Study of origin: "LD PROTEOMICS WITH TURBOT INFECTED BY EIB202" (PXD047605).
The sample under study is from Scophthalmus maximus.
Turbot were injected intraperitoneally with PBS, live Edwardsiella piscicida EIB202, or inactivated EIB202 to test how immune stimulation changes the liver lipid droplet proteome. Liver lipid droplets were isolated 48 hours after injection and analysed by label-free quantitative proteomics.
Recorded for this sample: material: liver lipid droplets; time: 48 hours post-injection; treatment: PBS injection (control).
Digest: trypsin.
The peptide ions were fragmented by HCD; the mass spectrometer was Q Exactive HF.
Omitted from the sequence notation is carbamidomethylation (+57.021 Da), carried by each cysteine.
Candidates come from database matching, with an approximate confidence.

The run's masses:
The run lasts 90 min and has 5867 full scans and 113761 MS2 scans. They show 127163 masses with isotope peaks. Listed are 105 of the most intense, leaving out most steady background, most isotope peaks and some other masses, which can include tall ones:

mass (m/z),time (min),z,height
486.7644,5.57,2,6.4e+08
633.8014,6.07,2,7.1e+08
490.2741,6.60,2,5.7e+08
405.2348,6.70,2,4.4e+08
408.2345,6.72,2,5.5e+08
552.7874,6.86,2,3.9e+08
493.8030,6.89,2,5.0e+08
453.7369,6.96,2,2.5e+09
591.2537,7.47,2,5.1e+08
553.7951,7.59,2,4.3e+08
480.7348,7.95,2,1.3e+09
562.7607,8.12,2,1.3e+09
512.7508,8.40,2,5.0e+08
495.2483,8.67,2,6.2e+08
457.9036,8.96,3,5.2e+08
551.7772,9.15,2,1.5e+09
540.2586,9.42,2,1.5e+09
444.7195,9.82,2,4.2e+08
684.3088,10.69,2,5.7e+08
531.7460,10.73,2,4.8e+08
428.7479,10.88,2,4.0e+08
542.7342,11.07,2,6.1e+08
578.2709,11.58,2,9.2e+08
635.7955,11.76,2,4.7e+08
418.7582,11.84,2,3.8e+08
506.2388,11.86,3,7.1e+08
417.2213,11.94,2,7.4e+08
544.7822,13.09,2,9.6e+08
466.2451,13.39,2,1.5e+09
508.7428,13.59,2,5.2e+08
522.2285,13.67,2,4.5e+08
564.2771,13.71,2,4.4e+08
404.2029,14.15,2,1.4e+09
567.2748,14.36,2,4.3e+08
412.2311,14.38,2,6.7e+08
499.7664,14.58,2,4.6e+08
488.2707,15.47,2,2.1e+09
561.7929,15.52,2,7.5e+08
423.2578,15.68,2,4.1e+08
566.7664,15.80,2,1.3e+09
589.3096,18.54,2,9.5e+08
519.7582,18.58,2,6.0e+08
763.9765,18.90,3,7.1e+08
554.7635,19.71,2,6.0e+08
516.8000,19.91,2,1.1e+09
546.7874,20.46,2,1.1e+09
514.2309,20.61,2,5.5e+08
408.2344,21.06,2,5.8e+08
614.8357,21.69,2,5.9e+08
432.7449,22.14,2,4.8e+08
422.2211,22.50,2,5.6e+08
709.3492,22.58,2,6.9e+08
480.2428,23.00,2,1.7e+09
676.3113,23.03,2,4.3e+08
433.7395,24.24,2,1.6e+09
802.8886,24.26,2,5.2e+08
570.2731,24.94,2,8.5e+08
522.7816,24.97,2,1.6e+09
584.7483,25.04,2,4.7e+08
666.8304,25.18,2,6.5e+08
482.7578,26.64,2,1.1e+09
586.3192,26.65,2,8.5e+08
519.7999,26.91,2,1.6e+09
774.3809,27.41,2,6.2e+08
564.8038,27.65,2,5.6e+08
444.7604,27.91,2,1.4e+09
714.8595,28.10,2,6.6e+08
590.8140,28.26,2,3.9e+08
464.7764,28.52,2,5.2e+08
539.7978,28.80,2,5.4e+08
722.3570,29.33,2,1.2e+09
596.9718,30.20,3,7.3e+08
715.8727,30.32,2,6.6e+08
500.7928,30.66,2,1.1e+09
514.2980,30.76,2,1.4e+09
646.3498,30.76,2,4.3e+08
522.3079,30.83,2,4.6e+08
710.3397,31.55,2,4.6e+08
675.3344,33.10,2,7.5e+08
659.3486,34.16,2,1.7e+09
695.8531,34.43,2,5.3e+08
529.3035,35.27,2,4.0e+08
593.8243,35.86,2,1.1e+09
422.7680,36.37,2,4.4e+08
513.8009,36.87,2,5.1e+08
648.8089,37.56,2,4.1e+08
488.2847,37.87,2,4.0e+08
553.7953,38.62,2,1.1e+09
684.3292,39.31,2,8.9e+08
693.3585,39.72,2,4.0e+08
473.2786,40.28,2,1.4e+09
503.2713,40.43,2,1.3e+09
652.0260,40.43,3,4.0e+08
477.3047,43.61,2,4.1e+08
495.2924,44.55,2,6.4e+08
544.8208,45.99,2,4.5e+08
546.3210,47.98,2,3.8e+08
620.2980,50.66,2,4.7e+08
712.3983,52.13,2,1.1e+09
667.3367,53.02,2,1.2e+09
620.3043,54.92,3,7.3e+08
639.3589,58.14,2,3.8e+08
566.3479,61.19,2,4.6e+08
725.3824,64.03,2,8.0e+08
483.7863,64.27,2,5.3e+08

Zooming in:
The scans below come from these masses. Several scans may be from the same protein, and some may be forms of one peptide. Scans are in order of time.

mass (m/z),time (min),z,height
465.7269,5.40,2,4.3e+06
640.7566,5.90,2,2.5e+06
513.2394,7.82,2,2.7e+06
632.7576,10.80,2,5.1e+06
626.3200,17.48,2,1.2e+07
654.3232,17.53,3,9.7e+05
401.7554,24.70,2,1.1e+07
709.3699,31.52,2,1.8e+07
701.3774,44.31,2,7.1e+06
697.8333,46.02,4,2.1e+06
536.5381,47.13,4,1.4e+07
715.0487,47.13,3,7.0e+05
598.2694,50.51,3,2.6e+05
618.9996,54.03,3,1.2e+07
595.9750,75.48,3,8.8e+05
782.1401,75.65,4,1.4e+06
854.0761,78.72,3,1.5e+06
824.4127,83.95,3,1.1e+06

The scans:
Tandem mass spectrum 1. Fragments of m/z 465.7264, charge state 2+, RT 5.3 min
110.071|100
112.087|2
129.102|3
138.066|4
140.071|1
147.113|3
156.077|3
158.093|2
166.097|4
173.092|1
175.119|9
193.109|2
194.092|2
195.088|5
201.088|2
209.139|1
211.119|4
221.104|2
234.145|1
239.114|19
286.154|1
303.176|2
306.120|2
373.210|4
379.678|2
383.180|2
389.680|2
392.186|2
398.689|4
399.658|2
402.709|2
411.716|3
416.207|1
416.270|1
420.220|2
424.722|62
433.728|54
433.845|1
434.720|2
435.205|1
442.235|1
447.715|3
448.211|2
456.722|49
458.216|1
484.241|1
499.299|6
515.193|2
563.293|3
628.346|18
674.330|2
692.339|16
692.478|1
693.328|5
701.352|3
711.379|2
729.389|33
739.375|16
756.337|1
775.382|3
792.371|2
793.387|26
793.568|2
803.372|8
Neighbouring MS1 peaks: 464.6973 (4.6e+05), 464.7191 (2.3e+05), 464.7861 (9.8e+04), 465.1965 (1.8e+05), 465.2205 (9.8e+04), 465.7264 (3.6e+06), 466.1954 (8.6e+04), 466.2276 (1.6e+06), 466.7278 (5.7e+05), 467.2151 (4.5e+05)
Proposed sequence: HTEM[+15.9949]LQR
Assignment confidence: 0.99
Fragment ions: 175.12 -> y1; 303.18 -> y2; 563.29 -> y4; 692.34 -> y5; 793.39 -> y6; 239.11 -> b2; 515.19 -> b4; 756.34 -> b6; 158.09 -> y1-NH3; 286.15 -> y2-NH3; 499.30 -> y4-CH4SO; 628.35 -> y5-CH4SO; 674.33 -> y5-H2O; 729.39 -> y6-CH4SO; 775.38 -> y6-H2O; 221.10 -> b2-H2O; 211.12 -> a2; 433.73 -> parent-CH4SO²⁺; 456.72 -> parent-H2O²⁺; 110.07 -> Imm-H; 112.09 -> Imm-R-NH3

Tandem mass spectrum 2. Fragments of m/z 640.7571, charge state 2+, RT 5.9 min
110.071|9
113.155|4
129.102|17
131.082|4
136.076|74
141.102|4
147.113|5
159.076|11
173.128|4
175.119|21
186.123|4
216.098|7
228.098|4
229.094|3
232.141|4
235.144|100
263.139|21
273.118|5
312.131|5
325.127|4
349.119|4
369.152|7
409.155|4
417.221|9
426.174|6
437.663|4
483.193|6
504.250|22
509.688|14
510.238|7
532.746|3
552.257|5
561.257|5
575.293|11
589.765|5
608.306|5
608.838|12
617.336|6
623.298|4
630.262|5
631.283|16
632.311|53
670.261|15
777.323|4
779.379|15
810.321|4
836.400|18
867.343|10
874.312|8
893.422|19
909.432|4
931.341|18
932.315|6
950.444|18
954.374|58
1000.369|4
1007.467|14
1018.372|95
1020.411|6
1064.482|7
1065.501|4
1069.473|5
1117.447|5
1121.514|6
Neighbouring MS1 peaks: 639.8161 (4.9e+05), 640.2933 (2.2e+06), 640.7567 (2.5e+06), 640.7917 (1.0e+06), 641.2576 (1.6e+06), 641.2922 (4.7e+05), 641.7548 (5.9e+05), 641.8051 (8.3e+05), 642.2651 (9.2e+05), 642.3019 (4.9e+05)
Proposed sequence: YVSGGM[+15.9949]CGYDR
Assignment confidence: 0.99
Fragment ions: 175.12 -> y1; 670.26 -> y5; 409.16 -> y6²⁺; 874.31 -> y7; 437.66 -> y7²⁺; 931.34 -> y8; 1018.37 -> y9; 509.69 -> y9²⁺; 1117.45 -> y10; 263.14 -> b2; 273.12 -> y2-NH3; 810.32 -> y7-CH4SO; 867.34 -> y8-CH4SO; 954.37 -> y9-CH4SO; 1000.37 -> y9-H2O; 235.14 -> a2; 349.12 -> int. SGGM[+15.9949]; 136.08 -> Imm-Y
Probable co-eluting peptide: TGGGGGGGFGASGGAGR (2+, m/z 640.29): 159.08 -> b2; 216.10 -> b3; 232.14 -> y2; 417.22 -> y5; 504.25 -> y6; 575.29 -> y7; 632.31 -> y8; 779.38 -> y9; 836.40 -> y10; 893.42 -> y11; 950.44 -> y12; 1007.47 -> y13; 1064.48 -> y14; 1121.51 -> y15

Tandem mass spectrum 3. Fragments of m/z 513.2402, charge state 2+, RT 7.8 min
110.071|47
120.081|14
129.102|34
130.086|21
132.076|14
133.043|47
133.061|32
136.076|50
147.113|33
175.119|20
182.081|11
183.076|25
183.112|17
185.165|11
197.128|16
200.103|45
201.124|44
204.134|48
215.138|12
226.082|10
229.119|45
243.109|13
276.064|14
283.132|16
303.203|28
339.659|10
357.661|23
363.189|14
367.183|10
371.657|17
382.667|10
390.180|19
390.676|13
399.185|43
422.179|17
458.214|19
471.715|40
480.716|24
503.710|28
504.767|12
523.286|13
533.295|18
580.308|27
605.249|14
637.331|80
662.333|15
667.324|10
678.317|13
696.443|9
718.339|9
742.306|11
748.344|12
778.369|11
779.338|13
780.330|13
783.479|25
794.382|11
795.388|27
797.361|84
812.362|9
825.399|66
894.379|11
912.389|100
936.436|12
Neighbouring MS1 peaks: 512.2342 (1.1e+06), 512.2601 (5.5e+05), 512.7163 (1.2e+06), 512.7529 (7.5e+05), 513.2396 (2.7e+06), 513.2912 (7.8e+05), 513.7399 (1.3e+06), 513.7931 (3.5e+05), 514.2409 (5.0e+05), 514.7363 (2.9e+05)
Proposed sequence: unidentified

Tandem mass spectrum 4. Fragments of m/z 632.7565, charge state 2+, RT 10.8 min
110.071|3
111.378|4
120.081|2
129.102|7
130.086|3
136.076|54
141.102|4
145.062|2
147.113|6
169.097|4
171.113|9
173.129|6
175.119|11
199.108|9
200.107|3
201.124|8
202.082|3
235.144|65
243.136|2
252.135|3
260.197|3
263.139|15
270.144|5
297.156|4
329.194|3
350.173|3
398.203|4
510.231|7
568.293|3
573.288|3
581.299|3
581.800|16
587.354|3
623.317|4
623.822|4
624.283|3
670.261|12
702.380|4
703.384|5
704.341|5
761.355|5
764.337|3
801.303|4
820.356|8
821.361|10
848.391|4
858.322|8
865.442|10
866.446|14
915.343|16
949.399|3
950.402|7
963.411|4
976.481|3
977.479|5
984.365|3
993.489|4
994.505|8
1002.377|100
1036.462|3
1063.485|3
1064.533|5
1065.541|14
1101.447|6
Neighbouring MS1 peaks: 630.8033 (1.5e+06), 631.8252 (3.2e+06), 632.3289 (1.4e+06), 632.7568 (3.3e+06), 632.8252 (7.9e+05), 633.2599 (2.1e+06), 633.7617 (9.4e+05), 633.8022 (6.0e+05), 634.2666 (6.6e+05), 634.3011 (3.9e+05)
Compared with scan 2, the neutral mass is about 16.00 Da lighter. The peaks in common include that scan's b2, y1 and y5. Shifted by that mass: that scan's y7 to 858.32, y8 to 915.34, y9 to 1002.38, y10 to 1101.45.
Proposed sequence: YVSGGMCGYDR
Assignment confidence: 0.99
Fragment ions: 175.12 -> y1; 510.23 -> y4; 670.26 -> y5; 801.30 -> y6; 858.32 -> y7; 915.34 -> y8; 1002.38 -> y9; 1101.45 -> y10; 263.14 -> b2; 350.17 -> b3; 984.37 -> y9-H2O; 235.14 -> a2; 145.06 -> int. SG; 202.08 -> int. SGG; 136.08 -> Imm-Y
Probable co-eluting peptide: TPAQYDAQQLK (2+, m/z 631.83): 147.11 -> y1; 199.11 -> b2; 260.20 -> y2; 270.14 -> b3; 398.20 -> b4; 587.35 -> y5; 702.38 -> y6; 865.44 -> y7; 1064.53 -> y9

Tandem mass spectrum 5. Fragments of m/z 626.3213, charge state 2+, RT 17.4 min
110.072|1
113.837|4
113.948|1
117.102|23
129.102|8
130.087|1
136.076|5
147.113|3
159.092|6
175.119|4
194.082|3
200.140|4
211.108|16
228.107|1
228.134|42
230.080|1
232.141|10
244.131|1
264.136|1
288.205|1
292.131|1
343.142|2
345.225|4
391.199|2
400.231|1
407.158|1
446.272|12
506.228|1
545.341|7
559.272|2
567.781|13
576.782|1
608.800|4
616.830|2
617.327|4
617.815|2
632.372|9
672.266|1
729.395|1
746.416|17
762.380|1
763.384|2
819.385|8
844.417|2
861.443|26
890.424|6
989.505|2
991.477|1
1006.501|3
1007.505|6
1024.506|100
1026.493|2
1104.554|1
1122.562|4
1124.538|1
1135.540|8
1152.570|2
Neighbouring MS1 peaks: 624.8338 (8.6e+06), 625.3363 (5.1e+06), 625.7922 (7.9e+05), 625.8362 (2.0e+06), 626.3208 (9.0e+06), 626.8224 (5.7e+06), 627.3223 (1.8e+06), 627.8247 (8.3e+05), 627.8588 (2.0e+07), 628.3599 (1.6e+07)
Proposed sequence: VQYDNSVTIGR
Assignment confidence: 0.99
Fragment ions: 175.12 -> y1; 232.14 -> y2; 345.23 -> y3; 446.27 -> y4; 545.34 -> y5; 632.37 -> y6; 746.42 -> y7; 861.44 -> y8; 1024.51 -> y9; 1152.57 -> y10; 576.78 -> y10²⁺; 228.13 -> b2; 391.20 -> b3; 506.23 -> b4; 729.40 -> y7-NH3; 844.42 -> y8-NH3; 1006.50 -> y9-H2O; 1135.54 -> y10-NH3; 567.78 -> y10-H2O²⁺; 211.11 -> b2-NH3; 200.14 -> a2; 264.14 -> int. QY-CO; 292.13 -> int. QY; 407.16 -> int. QYD; 136.08 -> Imm-Y

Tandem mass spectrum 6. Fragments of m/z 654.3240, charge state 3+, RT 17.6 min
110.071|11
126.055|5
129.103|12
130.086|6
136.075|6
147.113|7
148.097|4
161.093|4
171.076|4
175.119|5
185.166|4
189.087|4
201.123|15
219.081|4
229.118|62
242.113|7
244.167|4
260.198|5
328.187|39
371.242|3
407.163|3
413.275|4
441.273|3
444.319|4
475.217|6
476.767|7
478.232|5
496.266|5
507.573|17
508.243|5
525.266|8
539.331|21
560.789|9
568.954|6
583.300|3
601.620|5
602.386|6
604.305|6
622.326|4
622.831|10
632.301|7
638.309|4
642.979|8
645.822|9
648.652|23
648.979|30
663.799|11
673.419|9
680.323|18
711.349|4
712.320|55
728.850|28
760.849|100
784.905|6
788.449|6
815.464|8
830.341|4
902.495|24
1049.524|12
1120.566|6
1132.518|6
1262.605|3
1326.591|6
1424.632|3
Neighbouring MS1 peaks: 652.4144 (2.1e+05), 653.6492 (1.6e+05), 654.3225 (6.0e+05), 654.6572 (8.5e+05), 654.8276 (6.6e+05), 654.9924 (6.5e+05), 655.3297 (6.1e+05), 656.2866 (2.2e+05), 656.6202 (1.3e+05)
Proposed sequence: VEVLPPPADGQM[+15.9949]QSPHSR
Assignment confidence: 0.99
Fragment ions: 175.12 -> y1; 496.27 -> y4; 583.30 -> y5; 711.35 -> y6; 1326.59 -> y12; 663.80 -> y12²⁺; 712.32 -> y13²⁺; 760.85 -> y14²⁺; 229.12 -> b2; 328.19 -> b3; 441.27 -> b4; 680.32 -> y13-CH4SO²⁺; 728.85 -> y14-CH4SO²⁺; 201.12 -> a2; 413.28 -> a4; 648.65 -> parent-NH3³⁺; 478.23 -> int. PPPAD; 110.07 -> Imm-H

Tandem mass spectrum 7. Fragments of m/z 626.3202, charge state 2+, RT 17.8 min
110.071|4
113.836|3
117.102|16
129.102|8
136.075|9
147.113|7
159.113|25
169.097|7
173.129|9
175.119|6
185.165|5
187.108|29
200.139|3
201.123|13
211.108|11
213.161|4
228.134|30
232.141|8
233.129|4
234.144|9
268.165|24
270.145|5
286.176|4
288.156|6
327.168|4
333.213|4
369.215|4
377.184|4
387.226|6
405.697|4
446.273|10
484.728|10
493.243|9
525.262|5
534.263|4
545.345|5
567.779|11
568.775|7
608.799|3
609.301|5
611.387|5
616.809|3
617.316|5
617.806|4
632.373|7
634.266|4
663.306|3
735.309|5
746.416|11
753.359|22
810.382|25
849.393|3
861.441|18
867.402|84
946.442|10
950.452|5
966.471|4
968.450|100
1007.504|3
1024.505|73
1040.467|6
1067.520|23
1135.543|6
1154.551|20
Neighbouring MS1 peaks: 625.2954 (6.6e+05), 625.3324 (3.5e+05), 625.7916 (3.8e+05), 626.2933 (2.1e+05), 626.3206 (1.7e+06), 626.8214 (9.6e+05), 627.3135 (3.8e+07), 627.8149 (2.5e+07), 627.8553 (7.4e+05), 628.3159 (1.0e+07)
Same precursor as scan 5 and at about the same time. Recurring here: scan 5's y1, y2, y4, y5, y6, y7, y8 and y9.
Proposed sequence: VQYDNSVTIGR
Assignment confidence: 0.99
Fragment ions: 175.12 -> y1; 232.14 -> y2; 446.27 -> y4; 545.35 -> y5; 632.37 -> y6; 746.42 -> y7; 861.44 -> y8; 1024.51 -> y9; 228.13 -> b2; 1135.54 -> y10-NH3; 567.78 -> y10-H2O²⁺; 211.11 -> b2-NH3; 200.14 -> a2; 617.32 -> parent-H2O²⁺; 617.81 -> parent-NH3²⁺; 270.15 -> int. SVT-H2O; 288.16 -> int. SVT; 136.08 -> Imm-Y
Probable co-eluting peptide: VSVTGGPYCVSK (2+, m/z 627.31): 147.11 -> y1; 187.11 -> b2; 234.14 -> y2; 286.18 -> b3; 333.21 -> y3; 387.23 -> b4; 493.24 -> y4; 753.36 -> y6; 810.38 -> y7; 867.40 -> y8; 968.45 -> y9; 1067.52 -> y10; 1154.55 -> y11

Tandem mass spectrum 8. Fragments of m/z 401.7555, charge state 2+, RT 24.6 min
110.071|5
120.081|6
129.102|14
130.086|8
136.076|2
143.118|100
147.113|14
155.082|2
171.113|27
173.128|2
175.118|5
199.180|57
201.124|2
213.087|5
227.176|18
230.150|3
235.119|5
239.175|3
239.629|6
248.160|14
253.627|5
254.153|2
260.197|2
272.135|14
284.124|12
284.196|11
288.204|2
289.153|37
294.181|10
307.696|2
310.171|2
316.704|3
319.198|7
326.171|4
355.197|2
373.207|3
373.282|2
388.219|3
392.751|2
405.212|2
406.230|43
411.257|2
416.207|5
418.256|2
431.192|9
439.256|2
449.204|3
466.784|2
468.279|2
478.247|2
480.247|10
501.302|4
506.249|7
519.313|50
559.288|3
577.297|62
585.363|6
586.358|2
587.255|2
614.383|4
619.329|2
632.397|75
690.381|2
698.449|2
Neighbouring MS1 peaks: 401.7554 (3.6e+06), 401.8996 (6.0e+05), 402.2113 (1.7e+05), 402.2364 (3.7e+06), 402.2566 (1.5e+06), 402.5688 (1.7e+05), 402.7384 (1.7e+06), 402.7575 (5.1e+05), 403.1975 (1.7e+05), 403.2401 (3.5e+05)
Proposed sequence: GLLLSATK
Assignment confidence: 0.99
Fragment ions: 147.11 -> y1; 248.16 -> y2; 319.20 -> y3; 406.23 -> y4; 519.31 -> y5; 632.40 -> y6; 316.70 -> y6²⁺; 171.11 -> b2; 284.20 -> b3; 129.10 -> y1-H2O; 130.09 -> y1-NH3; 230.15 -> y2-H2O; 388.22 -> y4-H2O; 501.30 -> y5-H2O; 614.38 -> y6-H2O; 307.70 -> y6-H2O²⁺; 143.12 -> a2; 392.75 -> parent-H2O²⁺; 173.13 -> int. LS-CO; 199.18 -> int. LL-CO; 201.12 -> int. LS; 227.18 -> int. LL; 373.21 -> int. LSAT

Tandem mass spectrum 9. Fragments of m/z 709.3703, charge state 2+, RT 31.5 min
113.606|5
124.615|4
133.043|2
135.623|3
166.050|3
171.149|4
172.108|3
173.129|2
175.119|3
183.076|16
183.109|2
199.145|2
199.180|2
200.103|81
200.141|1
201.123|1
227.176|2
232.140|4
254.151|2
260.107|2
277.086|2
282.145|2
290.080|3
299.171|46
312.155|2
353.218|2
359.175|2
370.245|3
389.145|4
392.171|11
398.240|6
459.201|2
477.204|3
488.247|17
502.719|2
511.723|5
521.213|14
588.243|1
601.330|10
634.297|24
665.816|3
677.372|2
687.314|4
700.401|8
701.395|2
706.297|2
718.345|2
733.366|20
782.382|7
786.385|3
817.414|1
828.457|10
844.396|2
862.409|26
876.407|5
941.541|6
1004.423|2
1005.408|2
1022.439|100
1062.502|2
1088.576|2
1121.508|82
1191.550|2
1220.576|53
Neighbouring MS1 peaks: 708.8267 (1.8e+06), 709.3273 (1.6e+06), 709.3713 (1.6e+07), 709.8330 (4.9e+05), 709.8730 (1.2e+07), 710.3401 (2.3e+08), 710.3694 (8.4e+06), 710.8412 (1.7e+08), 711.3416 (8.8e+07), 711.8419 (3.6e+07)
Proposed sequence: VTEM[+15.9949]LQVLPSER
Assignment confidence: 0.90
Fragment ions: 175.12 -> y1; 488.25 -> y4; 601.33 -> y5; 700.40 -> y6; 828.46 -> y7; 941.54 -> y8; 1088.58 -> y9; 201.12 -> b2; 477.20 -> b4; 718.35 -> b6; 817.41 -> b7; 312.16 -> b3-H2O; 173.13 -> a2; 677.37 -> parent-CH4SO²⁺
Probable co-eluting peptide: AQVVCEVLECGR (2+, m/z 710.34): 200.10 -> b2; 232.14 -> y2; 299.17 -> b3; 392.17 -> y3; 398.24 -> b4; 521.21 -> y4; 634.30 -> y5; 687.31 -> b6; 733.37 -> y6; 786.39 -> b7; 862.41 -> y7; 1022.44 -> y8; 1121.51 -> y9; 1220.58 -> y10

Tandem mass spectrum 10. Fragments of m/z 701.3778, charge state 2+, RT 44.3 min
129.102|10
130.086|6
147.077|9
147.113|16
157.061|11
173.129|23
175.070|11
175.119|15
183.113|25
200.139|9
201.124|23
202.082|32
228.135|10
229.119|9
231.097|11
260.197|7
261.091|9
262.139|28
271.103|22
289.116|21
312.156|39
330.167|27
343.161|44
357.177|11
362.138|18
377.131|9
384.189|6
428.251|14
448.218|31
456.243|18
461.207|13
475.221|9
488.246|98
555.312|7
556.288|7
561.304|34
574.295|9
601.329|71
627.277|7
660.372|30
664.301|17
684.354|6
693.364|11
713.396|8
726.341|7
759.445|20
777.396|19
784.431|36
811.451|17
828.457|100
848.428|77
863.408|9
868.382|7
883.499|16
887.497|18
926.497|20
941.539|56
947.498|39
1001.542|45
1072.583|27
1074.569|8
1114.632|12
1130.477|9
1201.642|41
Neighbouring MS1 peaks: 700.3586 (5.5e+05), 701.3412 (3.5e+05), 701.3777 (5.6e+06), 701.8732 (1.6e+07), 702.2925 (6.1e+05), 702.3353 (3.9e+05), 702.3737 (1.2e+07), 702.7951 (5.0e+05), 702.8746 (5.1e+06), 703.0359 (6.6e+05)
Against scan 9, this peptide measures about 15.99 Da lighter. Shared peaks include scan 9's b2, y1, y4, y5, y7 and y8. Shifted by that mass: scan 9's y9 to 1072.58.
Proposed sequence: VTEMLQVLPSER
Assignment confidence: 0.99
Fragment ions: 175.12 -> y1; 488.25 -> y4; 601.33 -> y5; 828.46 -> y7; 941.54 -> y8; 1072.58 -> y9; 201.12 -> b2; 330.17 -> b3; 461.21 -> b4; 574.30 -> b5; 183.11 -> b2-H2O; 312.16 -> b3-H2O; 173.13 -> a2; 200.14 -> int. QV-CO; 228.14 -> int. QV; 231.10 -> int. TE; 261.09 -> int. EM; 362.14 -> int. TEM; 475.22 -> int. TEML
Probable co-eluting peptide: LDNLVAIM[+15.9949]DINR (2+, m/z 701.87): 229.12 -> b2; 343.16 -> b3; 456.24 -> b4; 555.31 -> b5; 777.40 -> y6; 848.43 -> y7; 947.50 -> y8

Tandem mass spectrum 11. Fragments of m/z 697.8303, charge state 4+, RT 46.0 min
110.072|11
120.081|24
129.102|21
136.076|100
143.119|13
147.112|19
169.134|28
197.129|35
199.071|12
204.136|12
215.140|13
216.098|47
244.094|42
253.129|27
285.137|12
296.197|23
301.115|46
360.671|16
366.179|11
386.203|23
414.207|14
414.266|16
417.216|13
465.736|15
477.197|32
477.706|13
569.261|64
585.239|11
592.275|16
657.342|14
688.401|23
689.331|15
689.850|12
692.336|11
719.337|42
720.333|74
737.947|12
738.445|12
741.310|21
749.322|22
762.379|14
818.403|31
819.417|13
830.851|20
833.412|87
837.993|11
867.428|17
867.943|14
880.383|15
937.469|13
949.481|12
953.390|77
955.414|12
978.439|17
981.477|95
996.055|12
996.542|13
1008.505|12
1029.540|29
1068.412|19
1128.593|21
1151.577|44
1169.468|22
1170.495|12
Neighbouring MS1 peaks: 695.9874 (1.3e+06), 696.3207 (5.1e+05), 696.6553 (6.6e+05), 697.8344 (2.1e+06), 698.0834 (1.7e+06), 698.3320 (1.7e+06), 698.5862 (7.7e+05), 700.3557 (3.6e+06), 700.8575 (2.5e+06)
Proposed sequence: HIDPEQLPVVYGGTLTDPDGDPHCR
Assignment confidence: 0.99
Fragment ions: 569.26 -> y4; 285.14 -> y4²⁺; 741.31 -> y6; 953.39 -> y8; 477.20 -> y8²⁺; 1068.41 -> y9; 1169.47 -> y10; 585.24 -> y10²⁺; 749.32 -> y14²⁺; 830.85 -> y15²⁺; 880.38 -> y16²⁺; 978.44 -> y18²⁺; 366.18 -> b3; 592.28 -> b5; 720.33 -> b6; 360.67 -> b6²⁺; 833.41 -> b7; 417.22 -> b7²⁺; 465.74 -> b8²⁺; 1029.54 -> b9; 1128.59 -> b10; 692.34 -> a6; 169.13 -> int. PV-CO; 197.13 -> int. PV; 215.14 -> int. TL; 216.10 -> int. GGT; 296.20 -> int. PVV; 110.07 -> Imm-H; 136.08 -> Imm-Y

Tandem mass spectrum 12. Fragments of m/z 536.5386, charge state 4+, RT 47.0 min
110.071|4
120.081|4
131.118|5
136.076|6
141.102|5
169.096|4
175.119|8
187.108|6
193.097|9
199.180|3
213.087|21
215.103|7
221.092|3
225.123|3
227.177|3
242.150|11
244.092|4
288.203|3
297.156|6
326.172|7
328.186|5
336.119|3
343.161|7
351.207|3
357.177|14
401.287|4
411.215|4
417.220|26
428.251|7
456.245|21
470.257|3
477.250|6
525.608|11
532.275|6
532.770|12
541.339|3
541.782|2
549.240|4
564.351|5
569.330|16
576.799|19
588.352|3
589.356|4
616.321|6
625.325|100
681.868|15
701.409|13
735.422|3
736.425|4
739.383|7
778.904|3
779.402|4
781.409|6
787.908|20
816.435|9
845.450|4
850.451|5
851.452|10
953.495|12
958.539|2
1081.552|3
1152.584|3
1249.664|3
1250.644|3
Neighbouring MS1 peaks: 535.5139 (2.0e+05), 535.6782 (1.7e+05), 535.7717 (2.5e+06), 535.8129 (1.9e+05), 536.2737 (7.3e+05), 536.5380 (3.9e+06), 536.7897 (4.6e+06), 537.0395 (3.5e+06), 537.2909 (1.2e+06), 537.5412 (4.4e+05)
Proposed sequence: IQDVLPDLPAQHDHYLLR
Assignment confidence: 0.99
Fragment ions: 175.12 -> y1; 288.20 -> y2; 401.29 -> y3; 564.35 -> y4; 701.41 -> y5; 351.21 -> y5²⁺; 816.44 -> y6; 953.50 -> y7; 477.25 -> y7²⁺; 1081.55 -> y8; 1152.58 -> y9; 576.80 -> y9²⁺; 625.33 -> y10²⁺; 417.22 -> y10³⁺; 681.87 -> y11²⁺; 739.38 -> y12²⁺; 787.91 -> y13²⁺; 525.61 -> y13³⁺; 242.15 -> b2; 357.18 -> b3; 456.25 -> b4; 569.33 -> b5; 781.41 -> b7; 532.77 -> y8-NH3²⁺; 616.32 -> y10-H2O²⁺; 778.90 -> y13-H2O²⁺; 779.40 -> y13-NH3²⁺; 225.12 -> b2-NH3; 428.25 -> a4; 141.10 -> int. PA-CO; 169.10 -> int. PA; 187.11 -> int. DV-CO; 199.18 -> int. LL-CO; 213.09 -> int. PD; 215.10 -> int. DV; 227.18 -> int. LL; 244.09 -> int. QD; 297.16 -> int. PAQ; 326.17 -> int. LPD; 328.19 -> int. DVL; 343.16 -> int. QDV; 549.24 -> int. PAQHD; 110.07 -> Imm-H; 136.08 -> Imm-Y

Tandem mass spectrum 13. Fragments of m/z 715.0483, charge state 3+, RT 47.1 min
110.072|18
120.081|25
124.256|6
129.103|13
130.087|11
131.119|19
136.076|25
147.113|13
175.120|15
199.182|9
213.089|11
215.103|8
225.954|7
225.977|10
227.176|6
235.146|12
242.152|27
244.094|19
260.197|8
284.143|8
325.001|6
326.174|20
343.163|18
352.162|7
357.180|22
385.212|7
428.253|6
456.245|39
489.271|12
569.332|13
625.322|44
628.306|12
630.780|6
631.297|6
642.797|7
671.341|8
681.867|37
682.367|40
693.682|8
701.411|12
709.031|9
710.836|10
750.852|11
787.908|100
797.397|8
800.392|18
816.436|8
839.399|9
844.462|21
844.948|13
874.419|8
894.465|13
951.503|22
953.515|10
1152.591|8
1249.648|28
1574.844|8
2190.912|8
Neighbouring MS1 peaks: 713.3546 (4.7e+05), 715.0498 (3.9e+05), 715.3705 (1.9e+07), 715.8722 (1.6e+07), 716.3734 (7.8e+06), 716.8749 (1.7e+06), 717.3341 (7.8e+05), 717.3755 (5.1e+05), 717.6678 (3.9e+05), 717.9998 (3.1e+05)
Same neutral mass as scan 12, at another charge and at about the same time. The peaks in common include that scan's b5, y1, y5, y6, y9, y10²⁺, y11²⁺ and y13²⁺.
Proposed sequence: IQDVLPDLPAQHDHYLLR
Assignment confidence: 0.99
Fragment ions: 175.12 -> y1; 701.41 -> y5; 816.44 -> y6; 1152.59 -> y9; 1249.65 -> y10; 625.32 -> y10²⁺; 681.87 -> y11²⁺; 787.91 -> y13²⁺; 844.46 -> y14²⁺; 951.50 -> y16²⁺; 242.15 -> b2; 357.18 -> b3; 456.25 -> b4; 569.33 -> b5; 428.25 -> a4; 709.03 -> parent-H2O³⁺; 199.18 -> int. LL-CO; 213.09 -> int. PD; 215.10 -> int. DV; 227.18 -> int. LL; 244.09 -> int. QD; 326.17 -> int. LPD; 343.16 -> int. QDV; 110.07 -> Imm-H; 136.08 -> Imm-Y; 682.37 -> y11²⁺ M+1

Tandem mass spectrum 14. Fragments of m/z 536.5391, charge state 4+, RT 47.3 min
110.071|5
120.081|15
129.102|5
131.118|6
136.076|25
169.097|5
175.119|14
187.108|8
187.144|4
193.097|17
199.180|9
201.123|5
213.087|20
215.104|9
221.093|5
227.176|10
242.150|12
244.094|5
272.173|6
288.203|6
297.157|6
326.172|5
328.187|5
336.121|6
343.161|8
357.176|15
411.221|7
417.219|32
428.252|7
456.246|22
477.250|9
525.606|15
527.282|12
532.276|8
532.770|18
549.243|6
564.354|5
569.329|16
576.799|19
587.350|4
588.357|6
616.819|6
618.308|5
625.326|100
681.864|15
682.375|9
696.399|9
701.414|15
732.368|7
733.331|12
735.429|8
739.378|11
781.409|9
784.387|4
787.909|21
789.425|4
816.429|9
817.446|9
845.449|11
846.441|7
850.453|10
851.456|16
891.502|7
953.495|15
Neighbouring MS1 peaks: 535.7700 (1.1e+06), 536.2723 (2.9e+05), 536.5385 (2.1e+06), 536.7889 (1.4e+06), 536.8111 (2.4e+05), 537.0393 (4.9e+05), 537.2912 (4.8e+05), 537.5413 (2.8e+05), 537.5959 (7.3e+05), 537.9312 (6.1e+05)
Same precursor as scan 12 and at about the same time. Recurring here: that scan's y7²⁺, y9²⁺, y10²⁺, y10³⁺, y11²⁺, y12²⁺, y13²⁺ and y13³⁺.
Proposed sequence: IQDVLPDLPAQHDHYLLR
Assignment confidence: 0.99
Fragment ions: 175.12 -> y1; 288.20 -> y2; 564.35 -> y4; 701.41 -> y5; 816.43 -> y6; 953.50 -> y7; 477.25 -> y7²⁺; 576.80 -> y9²⁺; 625.33 -> y10²⁺; 417.22 -> y10³⁺; 681.86 -> y11²⁺; 739.38 -> y12²⁺; 787.91 -> y13²⁺; 525.61 -> y13³⁺; 242.15 -> b2; 357.18 -> b3; 456.25 -> b4; 569.33 -> b5; 781.41 -> b7; 532.77 -> y8-NH3²⁺; 616.82 -> y10-NH3²⁺; 428.25 -> a4; 532.28 -> parent-NH3⁴⁺; 169.10 -> int. PA; 187.11 -> int. DV-CO; 199.18 -> int. LL-CO; 213.09 -> int. PD; 215.10 -> int. DV; 227.18 -> int. LL; 244.09 -> int. QD; 297.16 -> int. PAQ; 326.17 -> int. LPD; 328.19 -> int. DVL; 343.16 -> int. QDV; 549.24 -> int. PAQHD; 110.07 -> Imm-H; 136.08 -> Imm-Y

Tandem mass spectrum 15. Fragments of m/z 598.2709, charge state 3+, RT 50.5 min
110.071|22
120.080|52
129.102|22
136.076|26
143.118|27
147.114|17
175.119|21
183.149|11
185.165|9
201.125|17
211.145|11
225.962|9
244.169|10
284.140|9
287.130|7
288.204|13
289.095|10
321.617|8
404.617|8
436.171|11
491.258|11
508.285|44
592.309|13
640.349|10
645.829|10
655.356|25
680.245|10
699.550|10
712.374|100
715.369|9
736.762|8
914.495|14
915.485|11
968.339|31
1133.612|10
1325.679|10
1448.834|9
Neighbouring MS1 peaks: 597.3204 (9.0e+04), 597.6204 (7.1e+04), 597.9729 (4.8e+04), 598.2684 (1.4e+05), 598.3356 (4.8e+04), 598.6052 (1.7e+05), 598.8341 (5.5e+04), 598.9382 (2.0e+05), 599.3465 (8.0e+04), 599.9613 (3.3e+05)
Proposed sequence: CQFSSDGADIGFGIYR
Assignment confidence: 0.90
Fragment ions: 175.12 -> y1; 508.29 -> y4; 655.36 -> y5; 712.37 -> y6; 289.10 -> b2; 436.17 -> b3; 968.34 -> b9; 491.26 -> y4-NH3; 120.08 -> Imm-F; 136.08 -> Imm-Y

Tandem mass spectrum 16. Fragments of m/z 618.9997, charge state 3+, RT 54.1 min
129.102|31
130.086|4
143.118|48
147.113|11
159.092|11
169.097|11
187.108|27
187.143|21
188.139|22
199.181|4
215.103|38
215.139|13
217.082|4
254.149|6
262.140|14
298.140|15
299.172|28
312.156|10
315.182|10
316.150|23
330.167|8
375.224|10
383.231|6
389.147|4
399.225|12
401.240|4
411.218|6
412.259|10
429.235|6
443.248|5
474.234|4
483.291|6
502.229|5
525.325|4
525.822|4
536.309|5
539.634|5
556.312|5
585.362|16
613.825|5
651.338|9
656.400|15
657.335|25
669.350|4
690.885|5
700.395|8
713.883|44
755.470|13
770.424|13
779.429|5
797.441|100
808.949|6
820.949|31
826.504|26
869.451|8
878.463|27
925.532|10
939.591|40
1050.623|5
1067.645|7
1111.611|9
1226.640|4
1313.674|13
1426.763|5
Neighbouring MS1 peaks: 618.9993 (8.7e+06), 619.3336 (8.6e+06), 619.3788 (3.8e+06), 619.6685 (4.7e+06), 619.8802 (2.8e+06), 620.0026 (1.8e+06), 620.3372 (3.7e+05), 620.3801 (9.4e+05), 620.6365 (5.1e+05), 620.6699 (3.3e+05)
Proposed sequence: VDTIISDWKPPEVIDK
Assignment confidence: 0.99
Fragment ions: 147.11 -> y1; 262.14 -> y2; 375.22 -> y3; 700.40 -> y6; 797.44 -> y7; 399.23 -> y7²⁺; 925.53 -> y8; 1111.61 -> y9; 556.31 -> y9²⁺; 1226.64 -> y10; 613.83 -> y10²⁺; 1313.67 -> y11; 657.34 -> y11²⁺; 1426.76 -> y12; 713.88 -> y12²⁺; 770.42 -> y13²⁺; 820.95 -> y14²⁺; 878.46 -> y15²⁺; 215.10 -> b2; 316.15 -> b3; 429.24 -> b4; 129.10 -> y1-H2O; 130.09 -> y1-NH3; 779.43 -> y7-H2O; 869.45 -> y15-H2O²⁺; 298.14 -> b3-H2O; 187.11 -> a2; 401.24 -> a4; 187.14 -> int. TI-CO; 215.14 -> int. TI; 217.08 -> int. DT; 312.16 -> int. DTI-H2O; 315.18 -> int. WK; 330.17 -> int. DTI; 389.15 -> int. SDW; 443.25 -> int. DTII; 502.23 -> int. ISDW; 536.31 -> int. PPEVI; 651.34 -> int. PPEVID; 159.09 -> Imm-W

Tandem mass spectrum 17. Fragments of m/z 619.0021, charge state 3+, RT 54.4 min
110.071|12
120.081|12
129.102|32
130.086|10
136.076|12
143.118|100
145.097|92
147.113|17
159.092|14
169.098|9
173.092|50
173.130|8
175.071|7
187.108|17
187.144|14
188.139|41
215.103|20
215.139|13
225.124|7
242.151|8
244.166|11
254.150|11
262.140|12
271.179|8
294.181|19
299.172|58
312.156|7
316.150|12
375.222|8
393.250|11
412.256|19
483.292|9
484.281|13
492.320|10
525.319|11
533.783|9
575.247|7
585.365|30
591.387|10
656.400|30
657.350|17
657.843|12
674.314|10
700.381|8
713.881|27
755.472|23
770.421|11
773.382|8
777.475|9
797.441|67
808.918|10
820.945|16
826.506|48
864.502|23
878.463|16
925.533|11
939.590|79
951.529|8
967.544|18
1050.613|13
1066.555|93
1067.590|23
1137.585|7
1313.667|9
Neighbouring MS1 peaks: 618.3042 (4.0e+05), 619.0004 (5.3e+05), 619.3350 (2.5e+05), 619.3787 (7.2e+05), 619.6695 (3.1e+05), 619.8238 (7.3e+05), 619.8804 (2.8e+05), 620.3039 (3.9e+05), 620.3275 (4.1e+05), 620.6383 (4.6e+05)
Same precursor as scan 16 and at about the same time. The peaks in common include scan 16's y7, y8, y11, y11²⁺, y12²⁺, y13²⁺, y14²⁺ and y15²⁺.
Proposed sequence: VDTIISDWKPPEVIDK
Assignment confidence: 0.99
Fragment ions: 147.11 -> y1; 262.14 -> y2; 375.22 -> y3; 700.38 -> y6; 797.44 -> y7; 925.53 -> y8; 1313.67 -> y11; 657.35 -> y11²⁺; 713.88 -> y12²⁺; 770.42 -> y13²⁺; 820.95 -> y14²⁺; 878.46 -> y15²⁺; 215.10 -> b2; 316.15 -> b3; 129.10 -> y1-H2O; 130.09 -> y1-NH3; 1137.59 -> b10-H2O; 187.11 -> a2; 159.09 -> Imm-W

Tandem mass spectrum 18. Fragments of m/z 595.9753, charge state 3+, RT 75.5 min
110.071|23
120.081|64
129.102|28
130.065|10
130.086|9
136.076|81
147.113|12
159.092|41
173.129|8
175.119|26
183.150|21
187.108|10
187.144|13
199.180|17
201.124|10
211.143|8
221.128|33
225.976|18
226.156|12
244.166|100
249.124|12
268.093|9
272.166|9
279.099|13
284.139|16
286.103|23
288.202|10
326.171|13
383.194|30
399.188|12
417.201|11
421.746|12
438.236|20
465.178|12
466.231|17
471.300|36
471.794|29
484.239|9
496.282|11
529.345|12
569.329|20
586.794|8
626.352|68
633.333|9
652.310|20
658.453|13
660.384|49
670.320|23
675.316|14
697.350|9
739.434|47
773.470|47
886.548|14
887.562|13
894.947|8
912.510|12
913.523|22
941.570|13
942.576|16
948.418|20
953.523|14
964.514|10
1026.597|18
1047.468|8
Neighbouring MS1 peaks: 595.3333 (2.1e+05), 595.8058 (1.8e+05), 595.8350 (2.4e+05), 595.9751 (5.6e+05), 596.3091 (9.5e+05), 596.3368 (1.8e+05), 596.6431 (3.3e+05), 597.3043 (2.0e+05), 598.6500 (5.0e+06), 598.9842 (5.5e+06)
Proposed sequence: EGSPIWYDVIGPLDPK
Assignment confidence: 0.99
Fragment ions: 147.11 -> y1; 244.17 -> y2; 569.33 -> y5; 626.35 -> y6; 739.43 -> y7; 953.52 -> y9; 484.24 -> b5; 670.32 -> b6; 948.42 -> b8; 129.10 -> y1-H2O; 130.09 -> y1-NH3; 226.16 -> y2-H2O; 466.23 -> b5-H2O; 652.31 -> b6-H2O; 326.17 -> int. PLD; 383.19 -> int. GPLD; 465.18 -> int. WYD; 675.32 -> int. PIWYD; 136.08 -> Imm-Y; 159.09 -> Imm-W

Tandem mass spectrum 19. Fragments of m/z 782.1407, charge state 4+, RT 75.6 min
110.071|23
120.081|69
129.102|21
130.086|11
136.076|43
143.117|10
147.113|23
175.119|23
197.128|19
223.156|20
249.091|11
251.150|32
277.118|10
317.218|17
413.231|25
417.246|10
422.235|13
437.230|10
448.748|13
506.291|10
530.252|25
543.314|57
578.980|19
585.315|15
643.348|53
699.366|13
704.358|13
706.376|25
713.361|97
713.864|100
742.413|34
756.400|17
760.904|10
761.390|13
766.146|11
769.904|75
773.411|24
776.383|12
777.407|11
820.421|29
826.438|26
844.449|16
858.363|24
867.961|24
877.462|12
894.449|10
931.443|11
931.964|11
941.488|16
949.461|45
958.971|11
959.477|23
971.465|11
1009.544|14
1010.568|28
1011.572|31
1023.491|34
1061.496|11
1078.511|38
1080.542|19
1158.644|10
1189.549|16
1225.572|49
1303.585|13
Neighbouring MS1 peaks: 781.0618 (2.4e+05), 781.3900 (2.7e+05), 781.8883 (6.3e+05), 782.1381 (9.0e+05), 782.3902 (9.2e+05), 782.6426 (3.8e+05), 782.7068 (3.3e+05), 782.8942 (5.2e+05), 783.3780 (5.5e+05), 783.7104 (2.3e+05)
Proposed sequence: HIWKPAIETYGEILTM[+15.9949]FEENYPEGLK isolated at M+1
Assignment confidence: 0.99
Fragment ions: 147.11 -> y1; 317.22 -> y3; 543.31 -> y5; 706.38 -> y6; 820.42 -> y7; 949.46 -> y8; 1078.51 -> y9; 1225.57 -> y10; 251.15 -> b2; 437.23 -> b3; 713.36 -> b12²⁺; 769.90 -> b13²⁺; 826.44 -> b14²⁺; 129.10 -> y1-H2O; 130.09 -> y1-NH3; 931.44 -> y8-H2O; 704.36 -> b12-H2O²⁺; 760.90 -> b13-H2O²⁺; 761.39 -> b13-NH3²⁺; 867.96 -> b15-H2O²⁺; 941.49 -> b16-H2O²⁺; 223.16 -> a2; 249.09 -> int. TM[+15.9949]; 277.12 -> int. FE; 110.07 -> Imm-H; 120.08 -> Imm-F; 136.08 -> Imm-Y; 713.86 -> b12²⁺ M+1

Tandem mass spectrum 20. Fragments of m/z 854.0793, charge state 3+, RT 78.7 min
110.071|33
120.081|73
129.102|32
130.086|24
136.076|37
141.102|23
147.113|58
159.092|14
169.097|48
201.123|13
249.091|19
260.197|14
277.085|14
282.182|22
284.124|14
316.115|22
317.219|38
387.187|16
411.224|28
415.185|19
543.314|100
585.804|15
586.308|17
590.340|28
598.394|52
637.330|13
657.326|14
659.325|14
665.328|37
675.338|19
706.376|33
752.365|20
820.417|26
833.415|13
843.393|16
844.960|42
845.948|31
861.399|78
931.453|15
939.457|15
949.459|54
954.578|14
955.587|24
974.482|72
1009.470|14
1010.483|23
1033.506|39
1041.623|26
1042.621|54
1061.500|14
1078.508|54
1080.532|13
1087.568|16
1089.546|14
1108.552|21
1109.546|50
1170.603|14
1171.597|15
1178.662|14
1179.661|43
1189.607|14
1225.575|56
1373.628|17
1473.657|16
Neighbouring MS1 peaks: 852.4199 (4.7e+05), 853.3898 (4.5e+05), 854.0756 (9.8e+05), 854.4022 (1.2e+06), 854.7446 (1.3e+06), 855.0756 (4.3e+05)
Proposed sequence: PAIETYGEILTM[+15.9949]FEENYPEGLK
Assignment confidence: 0.99
Fragment ions: 147.11 -> y1; 260.20 -> y2; 317.22 -> y3; 543.31 -> y5; 706.38 -> y6; 820.42 -> y7; 949.46 -> y8; 1078.51 -> y9; 1225.58 -> y10; 1473.66 -> y12; 169.10 -> b2; 282.18 -> b3; 411.22 -> b4; 675.34 -> b6; 861.40 -> b8; 974.48 -> b9; 1087.57 -> b10; 129.10 -> y1-H2O; 130.09 -> y1-NH3; 931.45 -> y8-H2O; 657.33 -> b6-H2O; 843.39 -> b8-H2O; 1170.60 -> b11-H2O; 141.10 -> a2; 249.09 -> int. TM[+15.9949]; 284.12 -> int. PEG; 120.08 -> Imm-F; 136.08 -> Imm-Y; 1171.60 -> b11-H2O M+1

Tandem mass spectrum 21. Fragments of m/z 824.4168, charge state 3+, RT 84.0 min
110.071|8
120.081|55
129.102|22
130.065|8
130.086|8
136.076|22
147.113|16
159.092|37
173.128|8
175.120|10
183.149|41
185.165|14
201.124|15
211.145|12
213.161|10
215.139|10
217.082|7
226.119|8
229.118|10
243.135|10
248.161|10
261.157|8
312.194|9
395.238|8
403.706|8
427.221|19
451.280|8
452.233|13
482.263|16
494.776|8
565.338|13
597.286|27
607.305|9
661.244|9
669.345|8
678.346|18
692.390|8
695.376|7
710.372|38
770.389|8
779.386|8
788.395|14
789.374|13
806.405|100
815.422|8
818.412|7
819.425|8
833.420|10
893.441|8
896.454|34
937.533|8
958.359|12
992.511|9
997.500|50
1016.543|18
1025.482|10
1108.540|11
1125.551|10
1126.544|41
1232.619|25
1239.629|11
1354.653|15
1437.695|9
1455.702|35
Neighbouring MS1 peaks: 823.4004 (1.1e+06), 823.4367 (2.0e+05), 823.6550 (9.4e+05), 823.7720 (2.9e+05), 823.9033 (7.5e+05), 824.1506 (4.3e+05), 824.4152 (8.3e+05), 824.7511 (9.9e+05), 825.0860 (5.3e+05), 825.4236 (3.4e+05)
Proposed sequence: KTEFTAQPITDLETWIDSFTK
Assignment confidence: 0.99
Fragment ions: 147.11 -> y1; 248.16 -> y2; 482.26 -> y4; 597.29 -> y5; 710.37 -> y6; 896.45 -> y7; 997.50 -> y8; 1126.54 -> y9; 1239.63 -> y10; 1354.65 -> y11; 1455.70 -> y12; 833.42 -> y14²⁺; 607.31 -> b5; 678.35 -> b6; 806.41 -> b7; 403.71 -> b7²⁺; 452.23 -> b8²⁺; 1016.54 -> b9; 1232.62 -> b11; 788.40 -> b14²⁺; 129.10 -> y1-H2O; 130.09 -> y1-NH3; 1108.54 -> y9-H2O; 1437.70 -> y12-H2O; 789.37 -> b7-NH3; 818.41 -> parent-H2O³⁺; 183.15 -> int. PI-CO; 201.12 -> int. DL-CO; 211.15 -> int. PI; 215.14 -> int. IT; 217.08 -> int. TD; 226.12 -> int. QP; 229.12 -> int. DL; 243.14 -> int. LE; 312.19 -> int. PIT; 427.22 -> int. PITD; 669.35 -> int. PITDLE; 120.08 -> Imm-F; 159.09 -> Imm-W

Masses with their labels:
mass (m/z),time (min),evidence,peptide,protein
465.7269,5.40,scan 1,HTEM[+15.9949]LQR,sec14l7
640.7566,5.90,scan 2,YVSGGM[+15.9949]CGYDR,sec14l7
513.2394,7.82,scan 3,unknown,-
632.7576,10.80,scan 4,YVSGGMCGYDR,sec14l7
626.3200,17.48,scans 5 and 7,VQYDNSVTIGR,sec14l7
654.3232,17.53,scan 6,VEVLPPPADGQM[+15.9949]QSPHSR,sec14l7
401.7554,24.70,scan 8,GLLLSATK,sec14l7
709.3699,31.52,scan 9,VTEM[+15.9949]LQVLPSER,sec14l7
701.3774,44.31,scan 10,VTEMLQVLPSER,sec14l7
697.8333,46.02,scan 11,HIDPEQLPVVYGGTLTDPDGDPHCR,sec14l7
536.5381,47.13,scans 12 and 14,IQDVLPDLPAQHDHYLLR,sec14l7
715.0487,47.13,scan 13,IQDVLPDLPAQHDHYLLR,sec14l7
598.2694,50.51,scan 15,CQFSSDGADIGFGIYR,sec14l7
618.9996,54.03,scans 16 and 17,VDTIISDWKPPEVIDK,sec14l7
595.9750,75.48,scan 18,EGSPIWYDVIGPLDPK,sec14l7
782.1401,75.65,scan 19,HIWKPAIETYGEILTM[+15.9949]FEENYPEGLK isolated at M+1,sec14l7
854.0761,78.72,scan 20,PAIETYGEILTM[+15.9949]FEENYPEGLK,sec14l7
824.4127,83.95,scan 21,KTEFTAQPITDLETWIDSFTK,MMAB

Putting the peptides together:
- Scans 1, 2, 4, 5, 6, 7, 8, 9, 10, 11, 12, 13, 14, 15, 16, 17, 18, 19 and 20: 13 peptides of Putative SEC14-like protein 2 (sec14l7, A0A2U9BAF6). These scans cover residues 23-40, 68-118, 128-134, 163-188, 232-256, 277-287, 306-321, 331-342 and 382-399 of its 405 residues.